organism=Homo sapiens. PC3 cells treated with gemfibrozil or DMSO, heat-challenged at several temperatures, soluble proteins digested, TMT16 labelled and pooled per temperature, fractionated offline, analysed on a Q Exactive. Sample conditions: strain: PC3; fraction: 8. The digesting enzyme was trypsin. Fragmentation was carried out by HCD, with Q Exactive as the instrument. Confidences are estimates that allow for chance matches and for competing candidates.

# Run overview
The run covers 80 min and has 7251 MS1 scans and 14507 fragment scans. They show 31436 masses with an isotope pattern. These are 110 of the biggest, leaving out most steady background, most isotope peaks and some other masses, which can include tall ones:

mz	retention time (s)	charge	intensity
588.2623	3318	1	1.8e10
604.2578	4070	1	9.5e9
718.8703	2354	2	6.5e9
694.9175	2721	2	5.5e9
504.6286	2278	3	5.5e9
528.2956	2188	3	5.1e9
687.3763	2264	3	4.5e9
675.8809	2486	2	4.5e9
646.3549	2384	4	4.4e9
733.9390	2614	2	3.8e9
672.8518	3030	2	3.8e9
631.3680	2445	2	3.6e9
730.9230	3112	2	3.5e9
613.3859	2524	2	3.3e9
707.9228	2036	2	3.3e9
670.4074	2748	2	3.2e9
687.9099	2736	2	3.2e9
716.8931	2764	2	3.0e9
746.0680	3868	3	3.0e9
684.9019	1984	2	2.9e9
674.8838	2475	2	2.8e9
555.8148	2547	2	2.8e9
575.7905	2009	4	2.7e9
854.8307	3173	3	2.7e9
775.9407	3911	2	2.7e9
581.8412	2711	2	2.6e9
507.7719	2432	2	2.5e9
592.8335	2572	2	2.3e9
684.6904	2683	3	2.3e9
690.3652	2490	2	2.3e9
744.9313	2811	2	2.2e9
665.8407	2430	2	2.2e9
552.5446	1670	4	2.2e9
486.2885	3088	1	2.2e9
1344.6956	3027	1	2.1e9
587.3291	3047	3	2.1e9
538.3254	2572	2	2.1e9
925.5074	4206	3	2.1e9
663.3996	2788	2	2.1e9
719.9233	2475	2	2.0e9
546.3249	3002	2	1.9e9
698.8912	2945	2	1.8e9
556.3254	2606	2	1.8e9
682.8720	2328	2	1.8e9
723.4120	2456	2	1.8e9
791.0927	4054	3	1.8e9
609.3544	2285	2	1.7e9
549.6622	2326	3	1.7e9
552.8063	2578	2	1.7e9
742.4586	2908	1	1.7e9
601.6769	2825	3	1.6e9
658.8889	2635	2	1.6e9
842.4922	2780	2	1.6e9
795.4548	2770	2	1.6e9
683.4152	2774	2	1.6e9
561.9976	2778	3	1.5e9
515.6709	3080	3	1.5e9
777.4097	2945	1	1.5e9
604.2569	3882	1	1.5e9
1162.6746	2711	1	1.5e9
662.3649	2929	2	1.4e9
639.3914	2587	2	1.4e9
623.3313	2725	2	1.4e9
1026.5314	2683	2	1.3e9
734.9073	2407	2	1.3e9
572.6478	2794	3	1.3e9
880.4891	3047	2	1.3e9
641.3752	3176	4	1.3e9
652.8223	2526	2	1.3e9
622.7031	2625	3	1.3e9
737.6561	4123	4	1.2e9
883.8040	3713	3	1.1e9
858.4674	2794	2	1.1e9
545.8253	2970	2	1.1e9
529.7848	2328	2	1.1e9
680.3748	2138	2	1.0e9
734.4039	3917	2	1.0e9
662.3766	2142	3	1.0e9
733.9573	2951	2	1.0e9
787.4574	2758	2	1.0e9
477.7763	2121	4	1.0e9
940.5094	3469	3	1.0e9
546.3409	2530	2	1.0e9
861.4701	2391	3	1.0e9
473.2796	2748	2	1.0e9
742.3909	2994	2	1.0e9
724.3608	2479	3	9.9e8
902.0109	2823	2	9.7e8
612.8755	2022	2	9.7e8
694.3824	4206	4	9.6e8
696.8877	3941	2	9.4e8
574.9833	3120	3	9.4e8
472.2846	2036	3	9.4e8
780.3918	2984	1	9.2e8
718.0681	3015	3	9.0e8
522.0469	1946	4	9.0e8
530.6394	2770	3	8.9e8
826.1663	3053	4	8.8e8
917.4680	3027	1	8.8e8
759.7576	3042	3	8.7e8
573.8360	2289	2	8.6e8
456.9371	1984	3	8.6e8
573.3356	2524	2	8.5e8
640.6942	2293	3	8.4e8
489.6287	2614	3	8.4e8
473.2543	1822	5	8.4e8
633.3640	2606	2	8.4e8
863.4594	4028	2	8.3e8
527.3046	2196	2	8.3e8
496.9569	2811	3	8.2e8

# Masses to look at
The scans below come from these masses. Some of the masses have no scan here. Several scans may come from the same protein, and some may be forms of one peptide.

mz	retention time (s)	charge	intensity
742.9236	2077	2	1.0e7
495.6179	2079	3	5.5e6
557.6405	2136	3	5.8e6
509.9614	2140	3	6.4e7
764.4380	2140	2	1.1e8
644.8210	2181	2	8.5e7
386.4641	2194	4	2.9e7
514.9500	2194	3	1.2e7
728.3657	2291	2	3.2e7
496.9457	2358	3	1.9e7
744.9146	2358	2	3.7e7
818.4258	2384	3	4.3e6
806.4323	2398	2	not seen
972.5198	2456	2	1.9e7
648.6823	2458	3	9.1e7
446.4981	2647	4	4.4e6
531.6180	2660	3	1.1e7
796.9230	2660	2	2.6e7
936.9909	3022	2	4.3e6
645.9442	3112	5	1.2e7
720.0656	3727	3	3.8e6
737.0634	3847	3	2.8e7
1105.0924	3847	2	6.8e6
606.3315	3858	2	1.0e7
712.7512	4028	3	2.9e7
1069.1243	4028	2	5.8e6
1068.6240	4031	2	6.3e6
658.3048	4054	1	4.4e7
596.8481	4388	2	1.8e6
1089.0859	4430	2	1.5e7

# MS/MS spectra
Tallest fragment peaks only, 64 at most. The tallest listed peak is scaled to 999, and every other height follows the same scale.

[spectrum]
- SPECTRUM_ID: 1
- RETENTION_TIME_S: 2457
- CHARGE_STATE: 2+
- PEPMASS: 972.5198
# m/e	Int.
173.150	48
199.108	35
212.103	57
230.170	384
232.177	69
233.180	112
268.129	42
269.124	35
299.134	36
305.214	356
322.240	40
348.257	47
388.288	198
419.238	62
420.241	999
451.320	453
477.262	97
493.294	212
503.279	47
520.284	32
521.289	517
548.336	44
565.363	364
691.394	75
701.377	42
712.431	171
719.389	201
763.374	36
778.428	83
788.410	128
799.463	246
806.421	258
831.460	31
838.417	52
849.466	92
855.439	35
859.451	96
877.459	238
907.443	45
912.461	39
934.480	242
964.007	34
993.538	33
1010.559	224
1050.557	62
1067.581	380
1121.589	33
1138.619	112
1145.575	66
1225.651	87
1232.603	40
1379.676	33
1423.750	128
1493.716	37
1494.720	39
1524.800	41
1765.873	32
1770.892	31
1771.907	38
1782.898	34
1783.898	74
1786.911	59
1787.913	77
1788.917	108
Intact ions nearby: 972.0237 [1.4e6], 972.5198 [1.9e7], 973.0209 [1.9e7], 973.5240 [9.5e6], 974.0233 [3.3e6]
Putative peptide: [TMTpro]-DTPTSAGPNSFNK[TMTpro] (0.99)
Matched peaks: 451.320: y1, 565.363: y2, 712.431: y3, 799.463: y4, 1010.559: y6, 1067.581: y7, 1138.619: y8, 1225.651: y9, 1423.750: y11, 1524.800: y12, 420.241: b1, 521.289: b2, 719.389: b4, 806.421: b5, 877.459: b6, 934.480: b7, 1145.575: b9, 1232.603: b10, 1379.676: b11, 1493.716: b12, 548.336: y2-NH3, 993.538: y6-NH3, 1050.557: y7-NH3, 1121.589: y8-NH3, 503.279: b2-H2O, 701.377: b4-H2O, 788.410: b5-H2O, 859.451: b6-H2O, 493.294: a2, 691.394: a4, 778.428: a5, 849.466: a6, 964.007: prec-NH3++, 199.108: TP internal, 212.103: PN internal, 269.124: GPN internal, 299.134: PNS internal, 305.214: cleaved tag, 1494.720: b12 M+1

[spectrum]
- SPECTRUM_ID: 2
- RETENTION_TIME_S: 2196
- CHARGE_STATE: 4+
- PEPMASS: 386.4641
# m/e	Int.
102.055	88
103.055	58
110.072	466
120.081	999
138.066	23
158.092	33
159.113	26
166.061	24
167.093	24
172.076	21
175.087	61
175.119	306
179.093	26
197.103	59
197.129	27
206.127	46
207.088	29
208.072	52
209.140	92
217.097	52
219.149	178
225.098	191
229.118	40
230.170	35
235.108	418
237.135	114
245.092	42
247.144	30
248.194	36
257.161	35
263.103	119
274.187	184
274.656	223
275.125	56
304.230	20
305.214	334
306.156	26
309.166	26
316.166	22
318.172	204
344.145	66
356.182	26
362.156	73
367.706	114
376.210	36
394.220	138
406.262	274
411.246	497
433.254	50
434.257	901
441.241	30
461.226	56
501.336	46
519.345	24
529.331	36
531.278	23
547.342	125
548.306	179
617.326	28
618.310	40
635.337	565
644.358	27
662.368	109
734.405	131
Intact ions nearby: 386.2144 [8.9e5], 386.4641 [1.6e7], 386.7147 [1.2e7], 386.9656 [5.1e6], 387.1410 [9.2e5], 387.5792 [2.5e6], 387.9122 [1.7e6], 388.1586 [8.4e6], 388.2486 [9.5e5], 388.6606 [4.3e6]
Putative peptide: [TMTpro]-ELDFVSHHVR (0.99)
Matched peaks: 175.119: y1, 274.187: y2, 411.246: y3, 206.127: y3++, 548.306: y4, 274.656: y4++, 635.337: y5, 318.172: y5++, 734.405: y6, 367.706: y6++, 441.241: y7++, 434.257: b1, 547.342: b2, 662.368: b3, 158.092: y1-NH3, 257.161: y2-NH3, 394.220: y3-NH3, 531.278: y4-NH3, 617.326: y5-H2O, 618.310: y5-NH3, 309.166: y5-H2O++, 529.331: b2-H2O, 644.358: b3-H2O, 406.262: a1, 519.345: a2, 197.103: SH-CO internal, 207.088: SH-H2O internal, 209.140: HV-CO internal, 219.149: FV-CO internal, 225.098: SH internal, 229.118: LD internal, 235.108: DF-CO internal, 237.135: HV internal, 247.144: FV internal, 263.103: DF internal, 275.125: HH internal, 344.145: SHH-H2O internal, 362.156: SHH internal, 461.226: VSHH internal, 102.055: imm(E), 110.072: imm(H), 120.081: imm(F), 305.214: cleaved tag

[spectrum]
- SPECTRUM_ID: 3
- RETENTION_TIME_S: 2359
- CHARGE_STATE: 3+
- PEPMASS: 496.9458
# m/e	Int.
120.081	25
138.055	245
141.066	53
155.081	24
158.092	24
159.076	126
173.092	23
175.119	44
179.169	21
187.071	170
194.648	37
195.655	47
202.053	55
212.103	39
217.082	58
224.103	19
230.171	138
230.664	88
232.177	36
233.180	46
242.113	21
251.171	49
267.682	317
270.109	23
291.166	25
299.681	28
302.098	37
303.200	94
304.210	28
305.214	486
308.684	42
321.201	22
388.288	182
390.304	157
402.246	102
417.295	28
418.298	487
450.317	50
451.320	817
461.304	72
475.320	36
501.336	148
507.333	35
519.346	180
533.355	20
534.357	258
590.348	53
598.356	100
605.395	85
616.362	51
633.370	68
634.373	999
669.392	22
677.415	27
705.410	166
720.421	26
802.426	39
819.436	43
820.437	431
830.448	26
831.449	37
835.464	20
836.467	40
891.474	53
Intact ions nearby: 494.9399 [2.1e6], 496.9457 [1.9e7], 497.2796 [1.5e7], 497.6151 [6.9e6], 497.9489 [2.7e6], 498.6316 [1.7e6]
Putative peptide: [TMTpro]-LTDADAM[Oxidation]K[TMTpro] (0.99)
Matched peaks: 451.320: y1, 598.356: y2, 299.681: y2++, 669.392: y3, 418.298: b1, 519.346: b2, 634.373: b3, 705.410: b4, 820.437: b5, 891.474: b6, 534.357: y2-CH4SO, 267.682: y2-CH4SO++, 291.166: y2-NH3++, 605.395: y3-CH4SO, 720.421: y4-CH4SO, 501.336: b2-H2O, 616.362: b3-H2O, 802.426: b5-H2O, 390.304: a1, 677.415: a4, 159.076: DA-CO internal, 187.071: DA internal, 217.082: TD internal, 302.098: DAD internal, 305.214: cleaved tag

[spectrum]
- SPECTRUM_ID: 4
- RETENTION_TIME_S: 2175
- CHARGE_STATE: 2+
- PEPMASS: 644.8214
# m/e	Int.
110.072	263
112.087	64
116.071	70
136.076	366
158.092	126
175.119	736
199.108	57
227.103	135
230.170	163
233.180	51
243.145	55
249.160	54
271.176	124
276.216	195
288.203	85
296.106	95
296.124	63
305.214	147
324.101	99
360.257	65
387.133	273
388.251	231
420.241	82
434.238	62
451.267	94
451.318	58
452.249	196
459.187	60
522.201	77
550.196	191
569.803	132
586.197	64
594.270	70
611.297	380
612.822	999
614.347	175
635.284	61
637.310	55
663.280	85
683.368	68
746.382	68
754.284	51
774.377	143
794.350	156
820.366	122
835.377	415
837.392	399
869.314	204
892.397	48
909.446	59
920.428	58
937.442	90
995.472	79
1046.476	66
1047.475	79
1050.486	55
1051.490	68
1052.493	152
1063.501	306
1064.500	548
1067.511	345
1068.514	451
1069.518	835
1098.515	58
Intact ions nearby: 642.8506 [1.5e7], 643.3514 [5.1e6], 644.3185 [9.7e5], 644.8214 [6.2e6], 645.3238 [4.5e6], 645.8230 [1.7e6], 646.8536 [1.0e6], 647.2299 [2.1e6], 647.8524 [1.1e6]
Putative peptide: [TMTpro]-M[Oxidation]PEC[Carbamidomethyl]YIR (0.99)
Matched peaks: 175.119: y1, 288.203: y2, 451.267: y3, 611.297: y4, 837.392: y6, 452.249: b1, 158.092: y1-NH3, 271.176: y2-NH3, 434.238: y3-NH3, 594.270: y4-NH3, 614.347: b3-CH4SO, 774.377: b4-CH4SO, 820.366: b4-H2O, 937.442: b5-CH4SO, 612.822: prec-CH4SO++, 387.133: PEC[Carbamidomethyl] internal, 550.196: PEC[Carbamidomethyl]Y internal, 663.280: PEC[Carbamidomethyl]YI internal, 112.087: imm(R-NH3), 136.076: imm(Y), 305.214: cleaved tag

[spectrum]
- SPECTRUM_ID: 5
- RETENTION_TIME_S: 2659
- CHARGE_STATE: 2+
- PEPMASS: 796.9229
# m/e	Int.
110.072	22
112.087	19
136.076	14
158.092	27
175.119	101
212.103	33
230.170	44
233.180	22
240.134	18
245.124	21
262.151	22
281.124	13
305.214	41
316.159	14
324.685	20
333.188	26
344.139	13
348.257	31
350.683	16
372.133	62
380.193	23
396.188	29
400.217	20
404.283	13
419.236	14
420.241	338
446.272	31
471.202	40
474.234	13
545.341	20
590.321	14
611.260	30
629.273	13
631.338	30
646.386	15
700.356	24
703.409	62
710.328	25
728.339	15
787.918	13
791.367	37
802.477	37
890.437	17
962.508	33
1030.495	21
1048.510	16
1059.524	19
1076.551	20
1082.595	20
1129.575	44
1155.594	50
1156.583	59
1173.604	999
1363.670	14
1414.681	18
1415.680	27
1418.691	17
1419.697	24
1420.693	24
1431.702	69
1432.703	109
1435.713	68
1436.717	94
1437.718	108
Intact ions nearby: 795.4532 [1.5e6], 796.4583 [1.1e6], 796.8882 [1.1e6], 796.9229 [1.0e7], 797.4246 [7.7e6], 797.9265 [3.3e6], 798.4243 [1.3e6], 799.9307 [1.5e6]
Putative peptide: [TMTpro]-DPNC[Carbamidomethyl]VGTVLASR (0.99)
Matched peaks: 175.119: y1, 262.151: y2, 333.188: y3, 446.272: y4, 545.341: y5, 646.386: y6, 703.409: y7, 802.477: y8, 962.508: y9, 1076.551: y10, 1173.604: y11, 420.241: b1, 631.338: b3, 791.367: b4, 890.437: b5, 1048.510: b7, 158.092: y1-NH3, 245.124: y2-NH3, 316.159: y3-NH3, 1059.524: y10-NH3, 1155.594: y11-H2O, 1156.583: y11-NH3, 1030.495: b7-H2O, 787.918: prec-H2O++, 212.103: PN internal, 372.133: PNC[Carbamidomethyl] internal, 471.202: PNC[Carbamidomethyl]V internal, 629.273: PNC[Carbamidomethyl]VGT internal, 112.087: imm(R-NH3), 305.214: cleaved tag

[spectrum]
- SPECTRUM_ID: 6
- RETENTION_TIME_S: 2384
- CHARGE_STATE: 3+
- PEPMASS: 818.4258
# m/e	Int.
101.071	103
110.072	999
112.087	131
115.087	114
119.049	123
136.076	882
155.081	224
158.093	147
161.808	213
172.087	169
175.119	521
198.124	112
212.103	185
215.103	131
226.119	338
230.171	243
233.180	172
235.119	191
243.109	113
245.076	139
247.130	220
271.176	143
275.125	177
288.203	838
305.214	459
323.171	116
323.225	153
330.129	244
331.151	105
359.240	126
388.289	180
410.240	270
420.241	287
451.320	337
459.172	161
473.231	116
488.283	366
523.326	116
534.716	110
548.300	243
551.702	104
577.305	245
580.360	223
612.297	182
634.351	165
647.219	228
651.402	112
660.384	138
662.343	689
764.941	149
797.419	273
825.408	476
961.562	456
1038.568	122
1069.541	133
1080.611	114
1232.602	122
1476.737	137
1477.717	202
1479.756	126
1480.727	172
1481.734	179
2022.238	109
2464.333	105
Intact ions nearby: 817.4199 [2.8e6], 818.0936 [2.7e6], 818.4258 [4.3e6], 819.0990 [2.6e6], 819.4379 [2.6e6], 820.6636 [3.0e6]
Putative peptide: unassigned

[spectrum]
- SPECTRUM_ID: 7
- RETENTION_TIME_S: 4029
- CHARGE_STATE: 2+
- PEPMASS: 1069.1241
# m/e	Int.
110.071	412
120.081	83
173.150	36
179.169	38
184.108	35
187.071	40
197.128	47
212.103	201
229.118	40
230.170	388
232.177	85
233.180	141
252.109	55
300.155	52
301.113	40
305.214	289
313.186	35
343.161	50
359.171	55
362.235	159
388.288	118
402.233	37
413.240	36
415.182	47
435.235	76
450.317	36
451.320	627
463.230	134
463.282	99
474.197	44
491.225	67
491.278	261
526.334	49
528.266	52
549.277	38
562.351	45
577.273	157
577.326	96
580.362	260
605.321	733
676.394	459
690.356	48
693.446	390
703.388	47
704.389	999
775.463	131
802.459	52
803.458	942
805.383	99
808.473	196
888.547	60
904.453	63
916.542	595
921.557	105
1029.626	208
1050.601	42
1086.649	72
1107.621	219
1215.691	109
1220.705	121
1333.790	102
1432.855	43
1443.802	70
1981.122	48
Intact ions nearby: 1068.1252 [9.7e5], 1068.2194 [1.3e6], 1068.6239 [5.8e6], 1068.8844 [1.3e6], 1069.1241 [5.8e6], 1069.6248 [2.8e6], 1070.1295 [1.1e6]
Putative peptide: [TMTpro]-GENVVLLGEIDLEK[TMTpro] isolated at M+1 (0.99)
Matched peaks: 451.320: y1, 580.362: y2, 693.446: y3, 808.473: y4, 921.557: y5, 1050.601: y6, 1107.621: y7, 1220.705: y8, 1333.790: y9, 1432.855: y10, 362.235: b1, 491.278: b2, 605.321: b3, 704.389: b4, 803.458: b5, 916.542: b6, 1029.626: b7, 1086.649: b8, 1215.691: b9, 1443.802: b11, 562.351: y2-H2O, 463.282: a2, 577.326: a3, 676.394: a4, 775.463: a5, 888.547: a6, 187.071: GE internal, 229.118: ID internal, 300.155: LGE internal, 313.186: NVV internal, 343.161: ENV internal, 413.240: LLGE internal, 415.182: GEID internal, 305.214: cleaved tag

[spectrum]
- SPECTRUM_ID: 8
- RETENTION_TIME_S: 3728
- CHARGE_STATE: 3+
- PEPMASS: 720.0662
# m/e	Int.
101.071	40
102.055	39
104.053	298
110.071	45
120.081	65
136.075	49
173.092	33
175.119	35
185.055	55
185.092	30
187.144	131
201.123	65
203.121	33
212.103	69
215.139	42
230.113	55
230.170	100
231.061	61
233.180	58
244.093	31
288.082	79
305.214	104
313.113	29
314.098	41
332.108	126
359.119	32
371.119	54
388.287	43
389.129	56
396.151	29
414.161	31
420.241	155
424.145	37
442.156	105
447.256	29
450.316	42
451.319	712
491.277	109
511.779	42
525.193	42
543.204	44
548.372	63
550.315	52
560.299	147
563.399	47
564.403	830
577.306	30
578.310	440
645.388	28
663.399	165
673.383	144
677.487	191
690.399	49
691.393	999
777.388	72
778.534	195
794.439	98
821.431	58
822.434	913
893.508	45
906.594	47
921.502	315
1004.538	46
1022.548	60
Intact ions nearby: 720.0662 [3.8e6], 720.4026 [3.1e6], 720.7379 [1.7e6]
Putative peptide: [TMTpro]-DASLMVTN[Deamidated]DGATILK[TMTpro] (0.90)
Matched peaks: 451.319: y1, 564.403: y2, 677.487: y3, 778.534: y4, 906.594: y6, 420.241: b1, 491.277: b2, 578.310: b3, 691.393: b4, 822.434: b5, 921.502: b6, 1022.548: b7, 560.299: b3-H2O, 673.383: b4-H2O, 1004.538: b7-H2O, 550.315: a3, 663.399: a4, 794.439: a5, 893.508: a6, 173.092: AT internal, 187.144: TI-CO internal, 201.123: SL internal, 212.103: GAT-H2O internal, 215.139: TI internal, 230.113: GAT internal, 231.061: N[Deamidated]D internal, 244.093: DGA internal, 288.082: N[Deamidated]DG internal, 314.098: TN[Deamidated]D-H2O internal, 332.108: TN[Deamidated]D internal, 359.119: N[Deamidated]DGA internal, 389.129: TN[Deamidated]DG internal, 104.053: imm(M), 305.214: cleaved tag

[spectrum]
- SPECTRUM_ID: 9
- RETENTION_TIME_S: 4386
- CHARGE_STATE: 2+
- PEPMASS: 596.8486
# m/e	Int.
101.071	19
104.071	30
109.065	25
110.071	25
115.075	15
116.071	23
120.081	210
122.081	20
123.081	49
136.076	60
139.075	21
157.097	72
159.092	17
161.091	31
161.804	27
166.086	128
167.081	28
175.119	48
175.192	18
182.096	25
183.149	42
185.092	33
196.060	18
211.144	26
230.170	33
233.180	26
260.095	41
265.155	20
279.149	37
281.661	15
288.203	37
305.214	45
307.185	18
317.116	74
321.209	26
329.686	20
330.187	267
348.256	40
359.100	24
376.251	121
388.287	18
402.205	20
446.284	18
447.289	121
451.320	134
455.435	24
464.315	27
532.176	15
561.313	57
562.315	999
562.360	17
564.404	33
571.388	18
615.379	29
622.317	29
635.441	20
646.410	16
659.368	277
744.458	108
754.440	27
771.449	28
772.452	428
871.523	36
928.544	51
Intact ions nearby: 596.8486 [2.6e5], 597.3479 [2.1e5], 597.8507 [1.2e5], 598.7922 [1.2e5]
Putative peptide: [TMTpro]-AADPLVGVF (0.99)
Matched peaks: 166.086: y1, 265.155: y2, 376.251: b1, 447.289: b2, 562.315: b3, 659.368: b4, 772.452: b5, 871.523: b6, 928.544: b7, 754.440: b5-H2O, 348.256: a1, 744.458: a5, 157.097: VG internal, 183.149: PL-CO internal, 211.144: PL internal, 120.081: imm(F), 305.214: cleaved tag

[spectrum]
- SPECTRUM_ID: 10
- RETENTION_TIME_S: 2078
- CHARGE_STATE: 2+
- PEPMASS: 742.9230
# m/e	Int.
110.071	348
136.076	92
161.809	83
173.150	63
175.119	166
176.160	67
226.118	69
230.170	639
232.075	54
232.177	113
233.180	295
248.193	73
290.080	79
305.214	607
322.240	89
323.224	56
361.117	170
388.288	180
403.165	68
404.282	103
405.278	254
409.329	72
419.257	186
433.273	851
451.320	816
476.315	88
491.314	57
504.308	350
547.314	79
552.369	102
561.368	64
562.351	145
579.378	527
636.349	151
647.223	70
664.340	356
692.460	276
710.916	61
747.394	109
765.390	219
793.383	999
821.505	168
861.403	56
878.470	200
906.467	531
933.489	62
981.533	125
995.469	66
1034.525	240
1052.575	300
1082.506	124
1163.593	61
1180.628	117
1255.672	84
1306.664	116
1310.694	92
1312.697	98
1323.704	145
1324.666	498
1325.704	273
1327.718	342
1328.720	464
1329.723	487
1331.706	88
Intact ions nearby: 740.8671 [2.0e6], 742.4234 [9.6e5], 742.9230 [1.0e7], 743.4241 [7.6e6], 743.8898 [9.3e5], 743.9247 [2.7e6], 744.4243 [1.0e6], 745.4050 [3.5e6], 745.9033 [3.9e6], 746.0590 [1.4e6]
Putative peptide: [TMTpro]-QAC[Carbamidomethyl]EIQK[TMTpro] (0.99)
Matched peaks: 451.320: y1, 579.378: y2, 692.460: y3, 821.505: y4, 981.533: y5, 1052.575: y6, 433.273: b1, 504.308: b2, 664.340: b3, 793.383: b4, 906.467: b5, 1034.525: b6, 561.368: y2-H2O, 562.351: y2-NH3, 405.278: a1, 476.315: a2, 636.349: a3, 765.390: a4, 878.470: a5, 232.075: AC[Carbamidomethyl] internal, 290.080: C[Carbamidomethyl]E internal, 361.117: AC[Carbamidomethyl]E internal, 403.165: C[Carbamidomethyl]EI internal, 305.214: cleaved tag

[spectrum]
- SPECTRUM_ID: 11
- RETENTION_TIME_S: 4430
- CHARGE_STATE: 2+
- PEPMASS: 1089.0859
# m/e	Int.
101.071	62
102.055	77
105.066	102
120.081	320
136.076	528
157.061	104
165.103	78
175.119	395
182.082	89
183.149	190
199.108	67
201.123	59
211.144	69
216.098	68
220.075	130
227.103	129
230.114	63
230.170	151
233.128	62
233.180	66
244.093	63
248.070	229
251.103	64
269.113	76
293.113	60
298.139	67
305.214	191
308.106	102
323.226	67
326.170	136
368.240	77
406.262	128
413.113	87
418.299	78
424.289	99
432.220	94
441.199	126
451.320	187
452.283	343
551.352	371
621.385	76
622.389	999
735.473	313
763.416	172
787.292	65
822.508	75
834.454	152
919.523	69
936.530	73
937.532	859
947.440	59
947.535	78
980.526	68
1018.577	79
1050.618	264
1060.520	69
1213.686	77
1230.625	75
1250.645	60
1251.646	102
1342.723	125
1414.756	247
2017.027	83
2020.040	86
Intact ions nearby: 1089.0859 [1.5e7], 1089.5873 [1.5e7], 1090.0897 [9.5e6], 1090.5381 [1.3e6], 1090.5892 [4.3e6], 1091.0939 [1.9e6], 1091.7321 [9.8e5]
Putative peptide: [TMTpro]-TIEDAIAVLSVAEEAADR (0.99)
Matched peaks: 175.119: y1, 432.220: y4, 947.440: y9, 1060.520: y10, 1230.625: y12, 1414.756: y14, 406.262: b1, 763.416: b4, 834.454: b5, 947.535: b6, 1018.577: b7, 102.055: imm(E), 305.214: cleaved tag

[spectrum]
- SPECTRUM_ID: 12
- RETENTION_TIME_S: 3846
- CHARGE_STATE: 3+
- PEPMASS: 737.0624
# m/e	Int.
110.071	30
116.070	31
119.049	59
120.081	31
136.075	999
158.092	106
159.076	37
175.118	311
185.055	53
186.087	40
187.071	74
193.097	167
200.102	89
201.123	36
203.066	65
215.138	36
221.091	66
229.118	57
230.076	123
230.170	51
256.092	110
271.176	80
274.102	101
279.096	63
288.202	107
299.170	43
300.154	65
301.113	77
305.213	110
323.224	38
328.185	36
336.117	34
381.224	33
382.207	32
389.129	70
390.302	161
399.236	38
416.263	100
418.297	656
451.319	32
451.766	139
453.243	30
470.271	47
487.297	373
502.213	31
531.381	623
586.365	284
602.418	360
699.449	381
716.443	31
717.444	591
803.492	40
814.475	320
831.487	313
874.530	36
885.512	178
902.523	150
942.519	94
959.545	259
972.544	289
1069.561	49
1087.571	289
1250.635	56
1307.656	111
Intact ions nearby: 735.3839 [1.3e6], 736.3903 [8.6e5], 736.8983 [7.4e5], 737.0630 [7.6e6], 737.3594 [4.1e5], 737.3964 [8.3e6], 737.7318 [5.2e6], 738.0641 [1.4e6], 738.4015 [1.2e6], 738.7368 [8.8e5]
Putative peptide: [TMTpro]-IIADNAGYDSADLVAQLR (0.99)
Matched peaks: 175.118: y1, 288.202: y2, 416.263: y3, 487.297: y4, 586.365: y5, 699.449: y6, 814.475: y7, 885.512: y8, 972.544: y9, 1087.571: y10, 1250.635: y11, 1307.656: y12, 418.297: b1, 531.381: b2, 602.418: b3, 717.444: b4, 831.487: b5, 902.523: b6, 959.545: b7, 158.092: y1-NH3, 271.176: y2-NH3, 399.236: y3-NH3, 470.271: y4-NH3, 1069.561: y10-H2O, 942.519: b7-NH3, 390.302: a1, 803.492: a5, 874.530: a6, 159.076: SA internal, 185.055: DS-H2O internal, 186.087: NA internal, 187.071: AD internal, 193.097: GY-CO internal, 200.102: AQ internal, 201.123: DL-CO internal, 203.066: DS internal, 221.091: GY internal, 229.118: DL internal, 230.076: DN internal, 256.092: DSA-H2O internal, 274.102: DSA internal, 279.096: YD internal, 299.170: VAQ internal, 300.154: IAD internal, 301.113: ADN internal, 328.185: DLV internal, 336.117: GYD internal, 389.129: DSAD internal, 136.075: imm(Y), 305.213: cleaved tag

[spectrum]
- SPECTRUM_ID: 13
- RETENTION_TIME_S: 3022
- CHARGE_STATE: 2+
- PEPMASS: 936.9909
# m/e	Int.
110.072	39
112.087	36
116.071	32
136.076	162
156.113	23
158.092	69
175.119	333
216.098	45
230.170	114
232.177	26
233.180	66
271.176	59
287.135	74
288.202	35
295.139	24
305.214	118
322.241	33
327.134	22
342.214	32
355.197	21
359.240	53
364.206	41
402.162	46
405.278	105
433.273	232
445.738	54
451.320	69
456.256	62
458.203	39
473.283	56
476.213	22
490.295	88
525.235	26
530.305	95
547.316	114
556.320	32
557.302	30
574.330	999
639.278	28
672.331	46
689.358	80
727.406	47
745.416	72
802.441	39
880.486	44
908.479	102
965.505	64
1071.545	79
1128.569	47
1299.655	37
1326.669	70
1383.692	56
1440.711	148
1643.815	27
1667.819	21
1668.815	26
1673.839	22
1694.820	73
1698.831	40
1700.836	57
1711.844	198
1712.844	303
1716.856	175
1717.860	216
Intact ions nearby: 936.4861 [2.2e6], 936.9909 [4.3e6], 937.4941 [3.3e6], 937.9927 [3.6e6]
Putative peptide: [TMTpro]-QGGPTYYIDTNALR (0.99)
Matched peaks: 175.119: y1, 288.202: y2, 359.240: y3, 473.283: y4, 574.330: y5, 689.358: y6, 802.441: y7, 965.505: y8, 1128.569: y9, 1326.669: y11, 1383.692: y12, 1440.711: y13, 433.273: b1, 490.295: b2, 547.316: b3, 745.416: b5, 908.479: b6, 1071.545: b7, 1299.655: b9, 158.092: y1-NH3, 271.176: y2-NH3, 342.214: y3-NH3, 456.256: y4-NH3, 556.320: y5-H2O, 557.302: y5-NH3, 672.331: y6-NH3, 727.406: b5-H2O, 405.278: a1, 880.486: a6, 216.098: TN internal, 287.135: TNA internal, 327.134: YY internal, 402.162: DTNA internal, 525.235: PTYY internal, 112.087: imm(R-NH3), 136.076: imm(Y), 305.214: cleaved tag

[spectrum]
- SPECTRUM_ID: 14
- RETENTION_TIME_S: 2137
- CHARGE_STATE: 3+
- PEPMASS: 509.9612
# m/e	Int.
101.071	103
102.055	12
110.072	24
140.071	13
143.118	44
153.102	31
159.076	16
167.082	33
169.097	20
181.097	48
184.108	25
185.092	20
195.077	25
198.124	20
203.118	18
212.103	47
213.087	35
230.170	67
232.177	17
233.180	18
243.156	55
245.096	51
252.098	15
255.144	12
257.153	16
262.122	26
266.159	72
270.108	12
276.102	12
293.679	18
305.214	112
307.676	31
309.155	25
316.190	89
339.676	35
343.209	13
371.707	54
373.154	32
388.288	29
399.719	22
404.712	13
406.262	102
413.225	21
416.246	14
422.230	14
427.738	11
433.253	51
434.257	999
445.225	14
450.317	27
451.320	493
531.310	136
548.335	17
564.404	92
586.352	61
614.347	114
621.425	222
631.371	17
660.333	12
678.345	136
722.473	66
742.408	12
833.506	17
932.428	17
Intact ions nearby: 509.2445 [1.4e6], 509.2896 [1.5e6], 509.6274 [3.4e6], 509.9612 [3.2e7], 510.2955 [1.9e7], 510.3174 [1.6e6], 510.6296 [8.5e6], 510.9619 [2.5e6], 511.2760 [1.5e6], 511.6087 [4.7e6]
Putative peptide: [TMTpro]-EPM[Oxidation]QTGIK[TMTpro] (0.99)
Matched peaks: 451.320: y1, 564.404: y2, 621.425: y3, 722.473: y4, 434.257: b1, 531.310: b2, 678.345: b3, 833.506: y5-NH3, 614.347: b3-CH4SO, 660.333: b3-H2O, 742.408: b4-CH4SO, 406.262: a1, 159.076: TG internal, 245.096: PM[Oxidation] internal, 276.102: M[Oxidation]Q internal, 373.154: PM[Oxidation]Q internal, 101.071: imm(Q), 102.055: imm(E), 305.214: cleaved tag

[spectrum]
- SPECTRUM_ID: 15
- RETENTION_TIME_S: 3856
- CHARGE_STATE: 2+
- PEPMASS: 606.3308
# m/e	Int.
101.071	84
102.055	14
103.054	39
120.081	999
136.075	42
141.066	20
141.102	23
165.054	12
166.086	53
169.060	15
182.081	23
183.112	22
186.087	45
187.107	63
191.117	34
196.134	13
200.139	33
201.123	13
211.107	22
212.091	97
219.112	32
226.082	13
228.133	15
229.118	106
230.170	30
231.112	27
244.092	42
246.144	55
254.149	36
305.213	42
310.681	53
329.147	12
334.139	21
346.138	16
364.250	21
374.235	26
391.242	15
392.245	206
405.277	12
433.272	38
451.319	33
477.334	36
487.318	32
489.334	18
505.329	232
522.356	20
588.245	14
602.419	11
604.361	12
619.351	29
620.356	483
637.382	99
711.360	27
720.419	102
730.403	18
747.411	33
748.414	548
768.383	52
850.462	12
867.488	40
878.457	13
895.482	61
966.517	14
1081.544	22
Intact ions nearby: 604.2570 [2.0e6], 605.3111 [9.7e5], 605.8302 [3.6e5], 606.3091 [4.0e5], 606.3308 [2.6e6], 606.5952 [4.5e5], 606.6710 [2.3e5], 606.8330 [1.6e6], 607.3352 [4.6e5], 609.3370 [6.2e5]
Putative peptide: [TMTpro]-SIDQFANL (0.99)
Matched peaks: 246.144: y2, 392.245: b1, 505.329: b2, 620.356: b3, 748.414: b4, 895.482: b5, 966.517: b6, 228.133: y2-H2O, 229.118: y2-NH3, 487.318: b2-H2O, 730.403: b4-H2O, 878.457: b5-NH3, 364.250: a1, 477.334: a2, 720.419: a4, 867.488: a5, 186.087: AN internal, 191.117: FA-CO internal, 219.112: FA internal, 244.092: DQ internal, 101.071: imm(Q), 120.081: imm(F), 305.213: cleaved tag

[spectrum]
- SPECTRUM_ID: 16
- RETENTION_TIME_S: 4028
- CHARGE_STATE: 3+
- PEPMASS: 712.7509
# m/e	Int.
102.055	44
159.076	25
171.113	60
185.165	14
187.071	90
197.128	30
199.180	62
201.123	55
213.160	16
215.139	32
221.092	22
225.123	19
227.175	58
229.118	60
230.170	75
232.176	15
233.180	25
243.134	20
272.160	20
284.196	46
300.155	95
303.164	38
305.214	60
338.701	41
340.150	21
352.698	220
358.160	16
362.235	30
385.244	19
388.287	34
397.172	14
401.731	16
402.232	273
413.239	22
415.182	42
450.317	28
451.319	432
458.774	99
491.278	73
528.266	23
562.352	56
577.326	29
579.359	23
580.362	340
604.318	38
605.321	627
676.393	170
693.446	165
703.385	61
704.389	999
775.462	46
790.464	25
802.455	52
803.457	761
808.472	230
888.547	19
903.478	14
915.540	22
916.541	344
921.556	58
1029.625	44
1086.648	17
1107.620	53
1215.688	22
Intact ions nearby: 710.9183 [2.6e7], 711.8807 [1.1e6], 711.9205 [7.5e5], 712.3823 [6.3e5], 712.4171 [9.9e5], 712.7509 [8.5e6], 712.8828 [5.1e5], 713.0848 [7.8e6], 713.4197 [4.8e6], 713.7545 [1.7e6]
Putative peptide: [TMTpro]-GENVVLLGEIDLEK[TMTpro] (0.99)
Matched peaks: 451.319: y1, 580.362: y2, 693.446: y3, 808.472: y4, 921.556: y5, 1107.620: y7, 362.235: b1, 491.278: b2, 605.321: b3, 704.389: b4, 803.457: b5, 916.541: b6, 1029.625: b7, 1086.648: b8, 1215.688: b9, 562.352: y2-H2O, 790.464: y4-H2O, 577.326: a3, 676.393: a4, 775.462: a5, 888.547: a6, 159.076: GE-CO internal, 171.113: LG internal, 185.165: VL-CO internal, 187.071: GE internal, 199.180: LL-CO internal, 201.123: ID-CO internal, 213.160: VL internal, 215.139: EI-CO internal, 225.123: EI-H2O internal, 227.175: LL internal, 229.118: ID internal, 243.134: EI internal, 284.196: LLG internal, 300.155: LGE internal, 340.150: EID-H2O internal, 358.160: EID internal, 413.239: LLGE internal, 415.182: GEID internal, 102.055: imm(E), 305.214: cleaved tag

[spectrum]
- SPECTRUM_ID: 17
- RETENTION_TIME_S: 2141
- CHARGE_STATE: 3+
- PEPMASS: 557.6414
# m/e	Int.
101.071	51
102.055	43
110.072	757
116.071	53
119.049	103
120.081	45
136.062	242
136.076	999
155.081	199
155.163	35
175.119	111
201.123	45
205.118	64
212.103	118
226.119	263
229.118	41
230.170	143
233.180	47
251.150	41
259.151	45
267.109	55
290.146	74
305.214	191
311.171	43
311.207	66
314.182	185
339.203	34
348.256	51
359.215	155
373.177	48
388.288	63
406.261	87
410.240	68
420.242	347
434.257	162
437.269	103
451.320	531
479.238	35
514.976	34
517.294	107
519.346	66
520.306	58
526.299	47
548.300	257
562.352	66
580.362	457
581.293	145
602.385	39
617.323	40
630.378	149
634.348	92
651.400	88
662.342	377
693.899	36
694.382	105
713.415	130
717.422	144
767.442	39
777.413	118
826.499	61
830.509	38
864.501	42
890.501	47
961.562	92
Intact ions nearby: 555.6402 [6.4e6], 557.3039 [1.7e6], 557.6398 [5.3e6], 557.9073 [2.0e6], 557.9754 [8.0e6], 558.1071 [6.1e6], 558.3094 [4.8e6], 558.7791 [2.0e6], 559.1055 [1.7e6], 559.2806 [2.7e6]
Putative peptide: [TMTpro]-EM[Oxidation]LM[Oxidation]LHEK[TMTpro] (0.99)
Matched peaks: 451.320: y1, 580.362: y2, 717.422: y3, 359.215: y3++, 830.509: y4, 434.257: b1, 581.293: b2, 694.382: b3, 562.352: y2-H2O, 517.294: b2-CH4SO, 630.378: b3-CH4SO, 777.413: b4-CH4SO, 890.501: b5-CH4SO, 406.261: a1, 102.055: imm(E), 110.072: imm(H), 305.214: cleaved tag

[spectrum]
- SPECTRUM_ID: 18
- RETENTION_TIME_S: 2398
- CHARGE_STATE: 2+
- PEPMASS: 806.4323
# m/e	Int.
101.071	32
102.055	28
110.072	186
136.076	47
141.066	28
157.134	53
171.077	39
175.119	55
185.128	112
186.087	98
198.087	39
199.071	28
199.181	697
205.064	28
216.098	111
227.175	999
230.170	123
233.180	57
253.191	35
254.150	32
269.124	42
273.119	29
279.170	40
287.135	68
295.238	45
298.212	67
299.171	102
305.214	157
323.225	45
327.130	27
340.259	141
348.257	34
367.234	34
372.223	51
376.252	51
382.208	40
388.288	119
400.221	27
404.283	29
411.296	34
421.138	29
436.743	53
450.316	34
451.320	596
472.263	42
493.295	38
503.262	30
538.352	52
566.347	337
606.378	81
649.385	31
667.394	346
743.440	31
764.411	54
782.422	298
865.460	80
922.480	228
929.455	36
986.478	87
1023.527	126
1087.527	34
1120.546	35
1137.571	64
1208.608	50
Putative peptide: ILIANTGM[Oxidation]DTDK[TMTpro] (0.99)
Matched peaks: 451.320: y1, 566.347: y2, 667.394: y3, 782.422: y4, 929.455: y5, 986.478: y6, 1087.527: y7, 227.175: b2, 340.259: b3, 411.296: b4, 649.385: y3-H2O, 764.411: y4-H2O, 865.460: y5-CH4SO, 922.480: y6-CH4SO, 1023.527: y7-CH4SO, 1137.571: y8-CH4SO, 1208.608: y9-CH4SO, 199.181: a2, 157.134: IA-CO internal, 185.128: IA internal, 186.087: AN internal, 198.087: NT-H2O internal, 205.064: GM[Oxidation] internal, 216.098: NT internal, 269.124: ANT-H2O internal, 273.119: NTG internal, 287.135: ANT internal, 298.212: LIA internal, 299.171: IAN internal, 400.221: IANT internal, 421.138: TGM[Oxidation]D internal, 305.214: cleaved tag

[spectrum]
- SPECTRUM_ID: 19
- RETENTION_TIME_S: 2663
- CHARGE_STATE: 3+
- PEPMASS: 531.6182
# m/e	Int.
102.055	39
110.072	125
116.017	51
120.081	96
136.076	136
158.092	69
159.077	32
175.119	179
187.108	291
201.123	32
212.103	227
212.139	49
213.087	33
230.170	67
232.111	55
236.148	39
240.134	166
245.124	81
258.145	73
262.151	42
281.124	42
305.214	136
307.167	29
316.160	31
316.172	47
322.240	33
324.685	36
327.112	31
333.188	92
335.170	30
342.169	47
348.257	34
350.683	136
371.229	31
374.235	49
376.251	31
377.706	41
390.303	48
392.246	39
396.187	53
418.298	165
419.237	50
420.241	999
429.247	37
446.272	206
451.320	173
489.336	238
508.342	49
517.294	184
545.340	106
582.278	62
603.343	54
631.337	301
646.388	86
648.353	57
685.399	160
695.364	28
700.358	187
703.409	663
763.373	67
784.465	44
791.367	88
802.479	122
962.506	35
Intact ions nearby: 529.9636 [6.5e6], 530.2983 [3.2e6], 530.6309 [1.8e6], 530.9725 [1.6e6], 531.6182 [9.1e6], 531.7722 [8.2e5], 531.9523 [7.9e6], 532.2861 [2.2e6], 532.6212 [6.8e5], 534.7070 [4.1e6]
The same neutral mass as scan 5, in a different charge state and at about the same time. The peaks in common include that scan's y2, y3, y4, y5, y6, y7, y8 and y9.
Putative peptide: [TMTpro]-DPNC[Carbamidomethyl]VGTVLASR (0.99)
Matched peaks: 175.119: y1, 262.151: y2, 333.188: y3, 446.272: y4, 545.340: y5, 646.388: y6, 703.409: y7, 802.479: y8, 962.506: y9, 420.241: b1, 517.294: b2, 631.337: b3, 791.367: b4, 158.092: y1-NH3, 245.124: y2-NH3, 316.160: y3-NH3, 429.247: y4-NH3, 685.399: y7-H2O, 784.465: y8-H2O, 392.246: a1, 603.343: a3, 763.373: a4, 159.077: GT internal, 201.123: TV internal, 212.103: PN internal, 240.134: VGT-H2O internal, 258.145: VGT internal, 371.229: GTVL internal, 305.214: cleaved tag

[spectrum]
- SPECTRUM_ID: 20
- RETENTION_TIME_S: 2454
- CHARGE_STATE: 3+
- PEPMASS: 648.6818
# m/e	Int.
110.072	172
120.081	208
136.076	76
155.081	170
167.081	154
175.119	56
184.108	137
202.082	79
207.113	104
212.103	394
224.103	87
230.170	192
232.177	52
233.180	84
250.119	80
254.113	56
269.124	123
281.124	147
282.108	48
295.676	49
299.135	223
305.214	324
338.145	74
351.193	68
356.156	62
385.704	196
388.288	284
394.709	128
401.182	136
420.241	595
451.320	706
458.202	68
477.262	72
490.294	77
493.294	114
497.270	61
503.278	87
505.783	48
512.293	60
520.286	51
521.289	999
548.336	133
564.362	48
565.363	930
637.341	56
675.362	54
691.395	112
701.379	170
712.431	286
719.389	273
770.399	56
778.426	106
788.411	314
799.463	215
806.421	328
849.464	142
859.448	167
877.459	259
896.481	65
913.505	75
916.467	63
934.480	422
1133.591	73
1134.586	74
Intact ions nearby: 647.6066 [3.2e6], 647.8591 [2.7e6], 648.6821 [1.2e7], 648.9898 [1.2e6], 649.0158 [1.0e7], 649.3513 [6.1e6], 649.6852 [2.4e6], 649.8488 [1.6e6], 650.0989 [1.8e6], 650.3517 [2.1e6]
Same neutral mass as scan 1, at another charge and at about the same time. Shared peaks include that scan's b4, b5, b6, b7, y1, y2, y3 and y4.
Putative peptide: [TMTpro]-DTPTSAGPNSFNK[TMTpro] (0.99)
Matched peaks: 451.320: y1, 565.363: y2, 712.431: y3, 799.463: y4, 913.505: y5, 505.783: y6++, 420.241: b1, 521.289: b2, 719.389: b4, 806.421: b5, 877.459: b6, 934.480: b7, 548.336: y2-NH3, 896.481: y5-NH3, 497.270: y6-NH3++, 503.278: b2-H2O, 701.379: b4-H2O, 788.411: b5-H2O, 859.448: b6-H2O, 916.467: b7-H2O, 493.294: a2, 691.395: a4, 778.426: a5, 849.464: a6, 155.081: GP internal, 184.108: PN-CO internal, 202.082: NS internal, 212.103: PN internal, 269.124: GPN internal, 281.124: PNS-H2O internal, 299.135: PNS internal, 356.156: GPNS internal, 120.081: imm(F), 305.214: cleaved tag

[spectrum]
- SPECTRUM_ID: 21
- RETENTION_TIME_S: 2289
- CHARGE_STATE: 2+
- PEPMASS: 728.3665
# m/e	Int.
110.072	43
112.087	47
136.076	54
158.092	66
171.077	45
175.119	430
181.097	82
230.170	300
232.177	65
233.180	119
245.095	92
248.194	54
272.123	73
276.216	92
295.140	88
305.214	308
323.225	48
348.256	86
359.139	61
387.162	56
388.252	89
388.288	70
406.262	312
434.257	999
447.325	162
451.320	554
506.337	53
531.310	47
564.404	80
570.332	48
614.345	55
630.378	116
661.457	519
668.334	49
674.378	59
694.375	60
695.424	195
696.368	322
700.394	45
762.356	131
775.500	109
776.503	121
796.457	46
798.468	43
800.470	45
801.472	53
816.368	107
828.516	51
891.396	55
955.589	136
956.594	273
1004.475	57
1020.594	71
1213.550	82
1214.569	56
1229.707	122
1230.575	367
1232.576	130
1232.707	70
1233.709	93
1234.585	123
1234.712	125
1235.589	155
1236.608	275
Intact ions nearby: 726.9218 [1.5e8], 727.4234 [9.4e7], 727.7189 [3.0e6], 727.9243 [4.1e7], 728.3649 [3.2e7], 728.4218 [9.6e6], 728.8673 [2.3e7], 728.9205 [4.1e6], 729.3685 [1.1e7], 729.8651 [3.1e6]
Putative peptide: [TMTpro]-M[Oxidation]IEVVC[Carbamidomethyl]NDR (0.90)
Matched peaks: 175.119: y1, 762.356: y6, 891.396: y7, 1004.475: y8, 694.375: b3, 158.092: y1-NH3, 387.162: y3-NH3, 630.378: b3-CH4SO, 828.516: b5-CH4SO, 696.368: prec-CH4SO++, 112.087: imm(R-NH3), 305.214: cleaved tag

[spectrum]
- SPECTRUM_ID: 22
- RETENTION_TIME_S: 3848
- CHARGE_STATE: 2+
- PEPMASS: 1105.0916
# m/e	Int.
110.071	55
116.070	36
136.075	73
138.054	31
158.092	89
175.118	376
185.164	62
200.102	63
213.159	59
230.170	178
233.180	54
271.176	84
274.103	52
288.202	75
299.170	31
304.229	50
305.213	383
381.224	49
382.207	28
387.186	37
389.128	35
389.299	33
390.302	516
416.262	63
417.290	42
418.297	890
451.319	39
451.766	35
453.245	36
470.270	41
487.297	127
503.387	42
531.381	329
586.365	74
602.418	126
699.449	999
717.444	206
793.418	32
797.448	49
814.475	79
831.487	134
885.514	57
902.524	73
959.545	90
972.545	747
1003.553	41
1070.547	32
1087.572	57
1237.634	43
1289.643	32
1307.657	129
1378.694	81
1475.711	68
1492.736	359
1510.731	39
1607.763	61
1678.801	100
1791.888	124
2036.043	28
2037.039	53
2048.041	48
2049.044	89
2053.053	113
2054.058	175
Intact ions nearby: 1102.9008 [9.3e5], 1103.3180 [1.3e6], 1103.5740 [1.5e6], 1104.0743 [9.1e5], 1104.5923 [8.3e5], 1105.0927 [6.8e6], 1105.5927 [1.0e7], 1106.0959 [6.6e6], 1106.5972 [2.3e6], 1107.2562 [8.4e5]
The same neutral mass as scan 12, in a different charge state and at about the same time. Recurring here: scan 12's y4, y5, y6, y7, y8, y9, y10 and y12.
Putative peptide: [TMTpro]-IIADNAGYDSADLVAQLR (0.99)
Matched peaks: 175.118: y1, 288.202: y2, 416.262: y3, 487.297: y4, 586.365: y5, 699.449: y6, 814.475: y7, 885.514: y8, 972.545: y9, 1087.572: y10, 1307.657: y12, 1378.694: y13, 1492.736: y14, 1607.763: y15, 1678.801: y16, 1791.888: y17, 418.297: b1, 531.381: b2, 602.418: b3, 717.444: b4, 831.487: b5, 902.524: b6, 959.545: b7, 1237.634: b9, 1510.731: b12, 158.092: y1-NH3, 271.176: y2-NH3, 470.270: y4-NH3, 797.448: y7-NH3, 1070.547: y10-NH3, 1289.643: y12-H2O, 1475.711: y14-NH3, 390.302: a1, 503.387: a2, 185.164: LV-CO internal, 200.102: AQ internal, 213.159: LV internal, 274.103: DSA internal, 299.170: VAQ internal, 387.186: SADL internal, 389.128: DSAD internal, 136.075: imm(Y), 305.213: cleaved tag

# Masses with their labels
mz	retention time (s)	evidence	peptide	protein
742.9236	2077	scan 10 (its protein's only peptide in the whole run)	[TMTpro]-QAC[Carbamidomethyl]EIQK[TMTpro]	CMC4 (rests on one peptide)
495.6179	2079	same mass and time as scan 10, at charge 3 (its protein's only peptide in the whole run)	[TMTpro]-QAC[Carbamidomethyl]EIQK[TMTpro]	CMC4 (rests on one peptide)
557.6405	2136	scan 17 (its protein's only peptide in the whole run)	[TMTpro]-EM[Oxidation]LM[Oxidation]LHEK[TMTpro]	BLOC1S6 (rests on one peptide)
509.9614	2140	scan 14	[TMTpro]-EPM[Oxidation]QTGIK[TMTpro]	ATP5F1A
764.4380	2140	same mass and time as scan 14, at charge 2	[TMTpro]-EPM[Oxidation]QTGIK[TMTpro]	ATP5F1A
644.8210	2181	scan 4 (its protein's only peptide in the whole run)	[TMTpro]-M[Oxidation]PEC[Carbamidomethyl]YIR	LSM4 (rests on one peptide)
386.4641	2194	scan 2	[TMTpro]-ELDFVSHHVR	NUCB1
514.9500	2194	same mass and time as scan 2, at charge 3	[TMTpro]-ELDFVSHHVR	NUCB1
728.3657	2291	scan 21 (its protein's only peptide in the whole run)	[TMTpro]-M[Oxidation]IEVVC[Carbamidomethyl]NDR	UBL5 (rests on one peptide)
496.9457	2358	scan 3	[TMTpro]-LTDADAM[Oxidation]K[TMTpro]	ATP5F1A
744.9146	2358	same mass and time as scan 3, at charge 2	[TMTpro]-LTDADAM[Oxidation]K[TMTpro]	ATP5F1A
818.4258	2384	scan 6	no label	-
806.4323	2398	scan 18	ILIANTGM[Oxidation]DTDK[TMTpro]	CCT2
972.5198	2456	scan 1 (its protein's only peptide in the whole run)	[TMTpro]-DTPTSAGPNSFNK[TMTpro]	PCNP (rests on one peptide)
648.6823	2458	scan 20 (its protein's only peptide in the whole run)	[TMTpro]-DTPTSAGPNSFNK[TMTpro]	PCNP (rests on one peptide)
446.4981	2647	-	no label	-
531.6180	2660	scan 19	[TMTpro]-DPNC[Carbamidomethyl]VGTVLASR	DAZAP1
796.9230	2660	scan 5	[TMTpro]-DPNC[Carbamidomethyl]VGTVLASR	DAZAP1
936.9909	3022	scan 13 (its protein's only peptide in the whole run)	[TMTpro]-QGGPTYYIDTNALR	ACTL6A (rests on one peptide)
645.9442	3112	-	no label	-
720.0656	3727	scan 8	[TMTpro]-DASLMVTN[Deamidated]DGATILK[TMTpro]	CCT2
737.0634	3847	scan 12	[TMTpro]-IIADNAGYDSADLVAQLR	CCT2
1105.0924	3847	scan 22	[TMTpro]-IIADNAGYDSADLVAQLR	CCT2
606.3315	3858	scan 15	[TMTpro]-SIDQFANL	LSM1
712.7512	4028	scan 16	[TMTpro]-GENVVLLGEIDLEK[TMTpro]	LSM1
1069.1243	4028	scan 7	[TMTpro]-GENVVLLGEIDLEK[TMTpro] isolated at M+1	LSM1
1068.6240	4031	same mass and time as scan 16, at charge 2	[TMTpro]-GENVVLLGEIDLEK[TMTpro]	LSM1
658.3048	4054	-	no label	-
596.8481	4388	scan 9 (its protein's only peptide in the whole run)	[TMTpro]-AADPLVGVF	PIP4K2C (rests on one peptide)
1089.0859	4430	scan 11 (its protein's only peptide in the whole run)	[TMTpro]-TIEDAIAVLSVAEEAADR	CCDC124 (rests on one peptide)

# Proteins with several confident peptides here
- Scans 3 and 14: 2 peptides of ATP synthase F(1) complex subunit alpha, mitochondrial (ATP5F1A, P25705). These scans cover residues 187-194 and 263-270 of its 553 residues.
- Scans 7, 15 and 16: 2 peptides of U6 snRNA-associated Sm-like protein LSm1 (LSM1, O15116). These scans cover residues 34-41 and 68-81 of its 133 residues.
- Scans 8, 12, 18 and 22: 3 peptides of T-complex protein 1 subunit beta (CCT2, P78371). These scans cover residues 58-72, 237-248 and 449-466 of its 535 residues.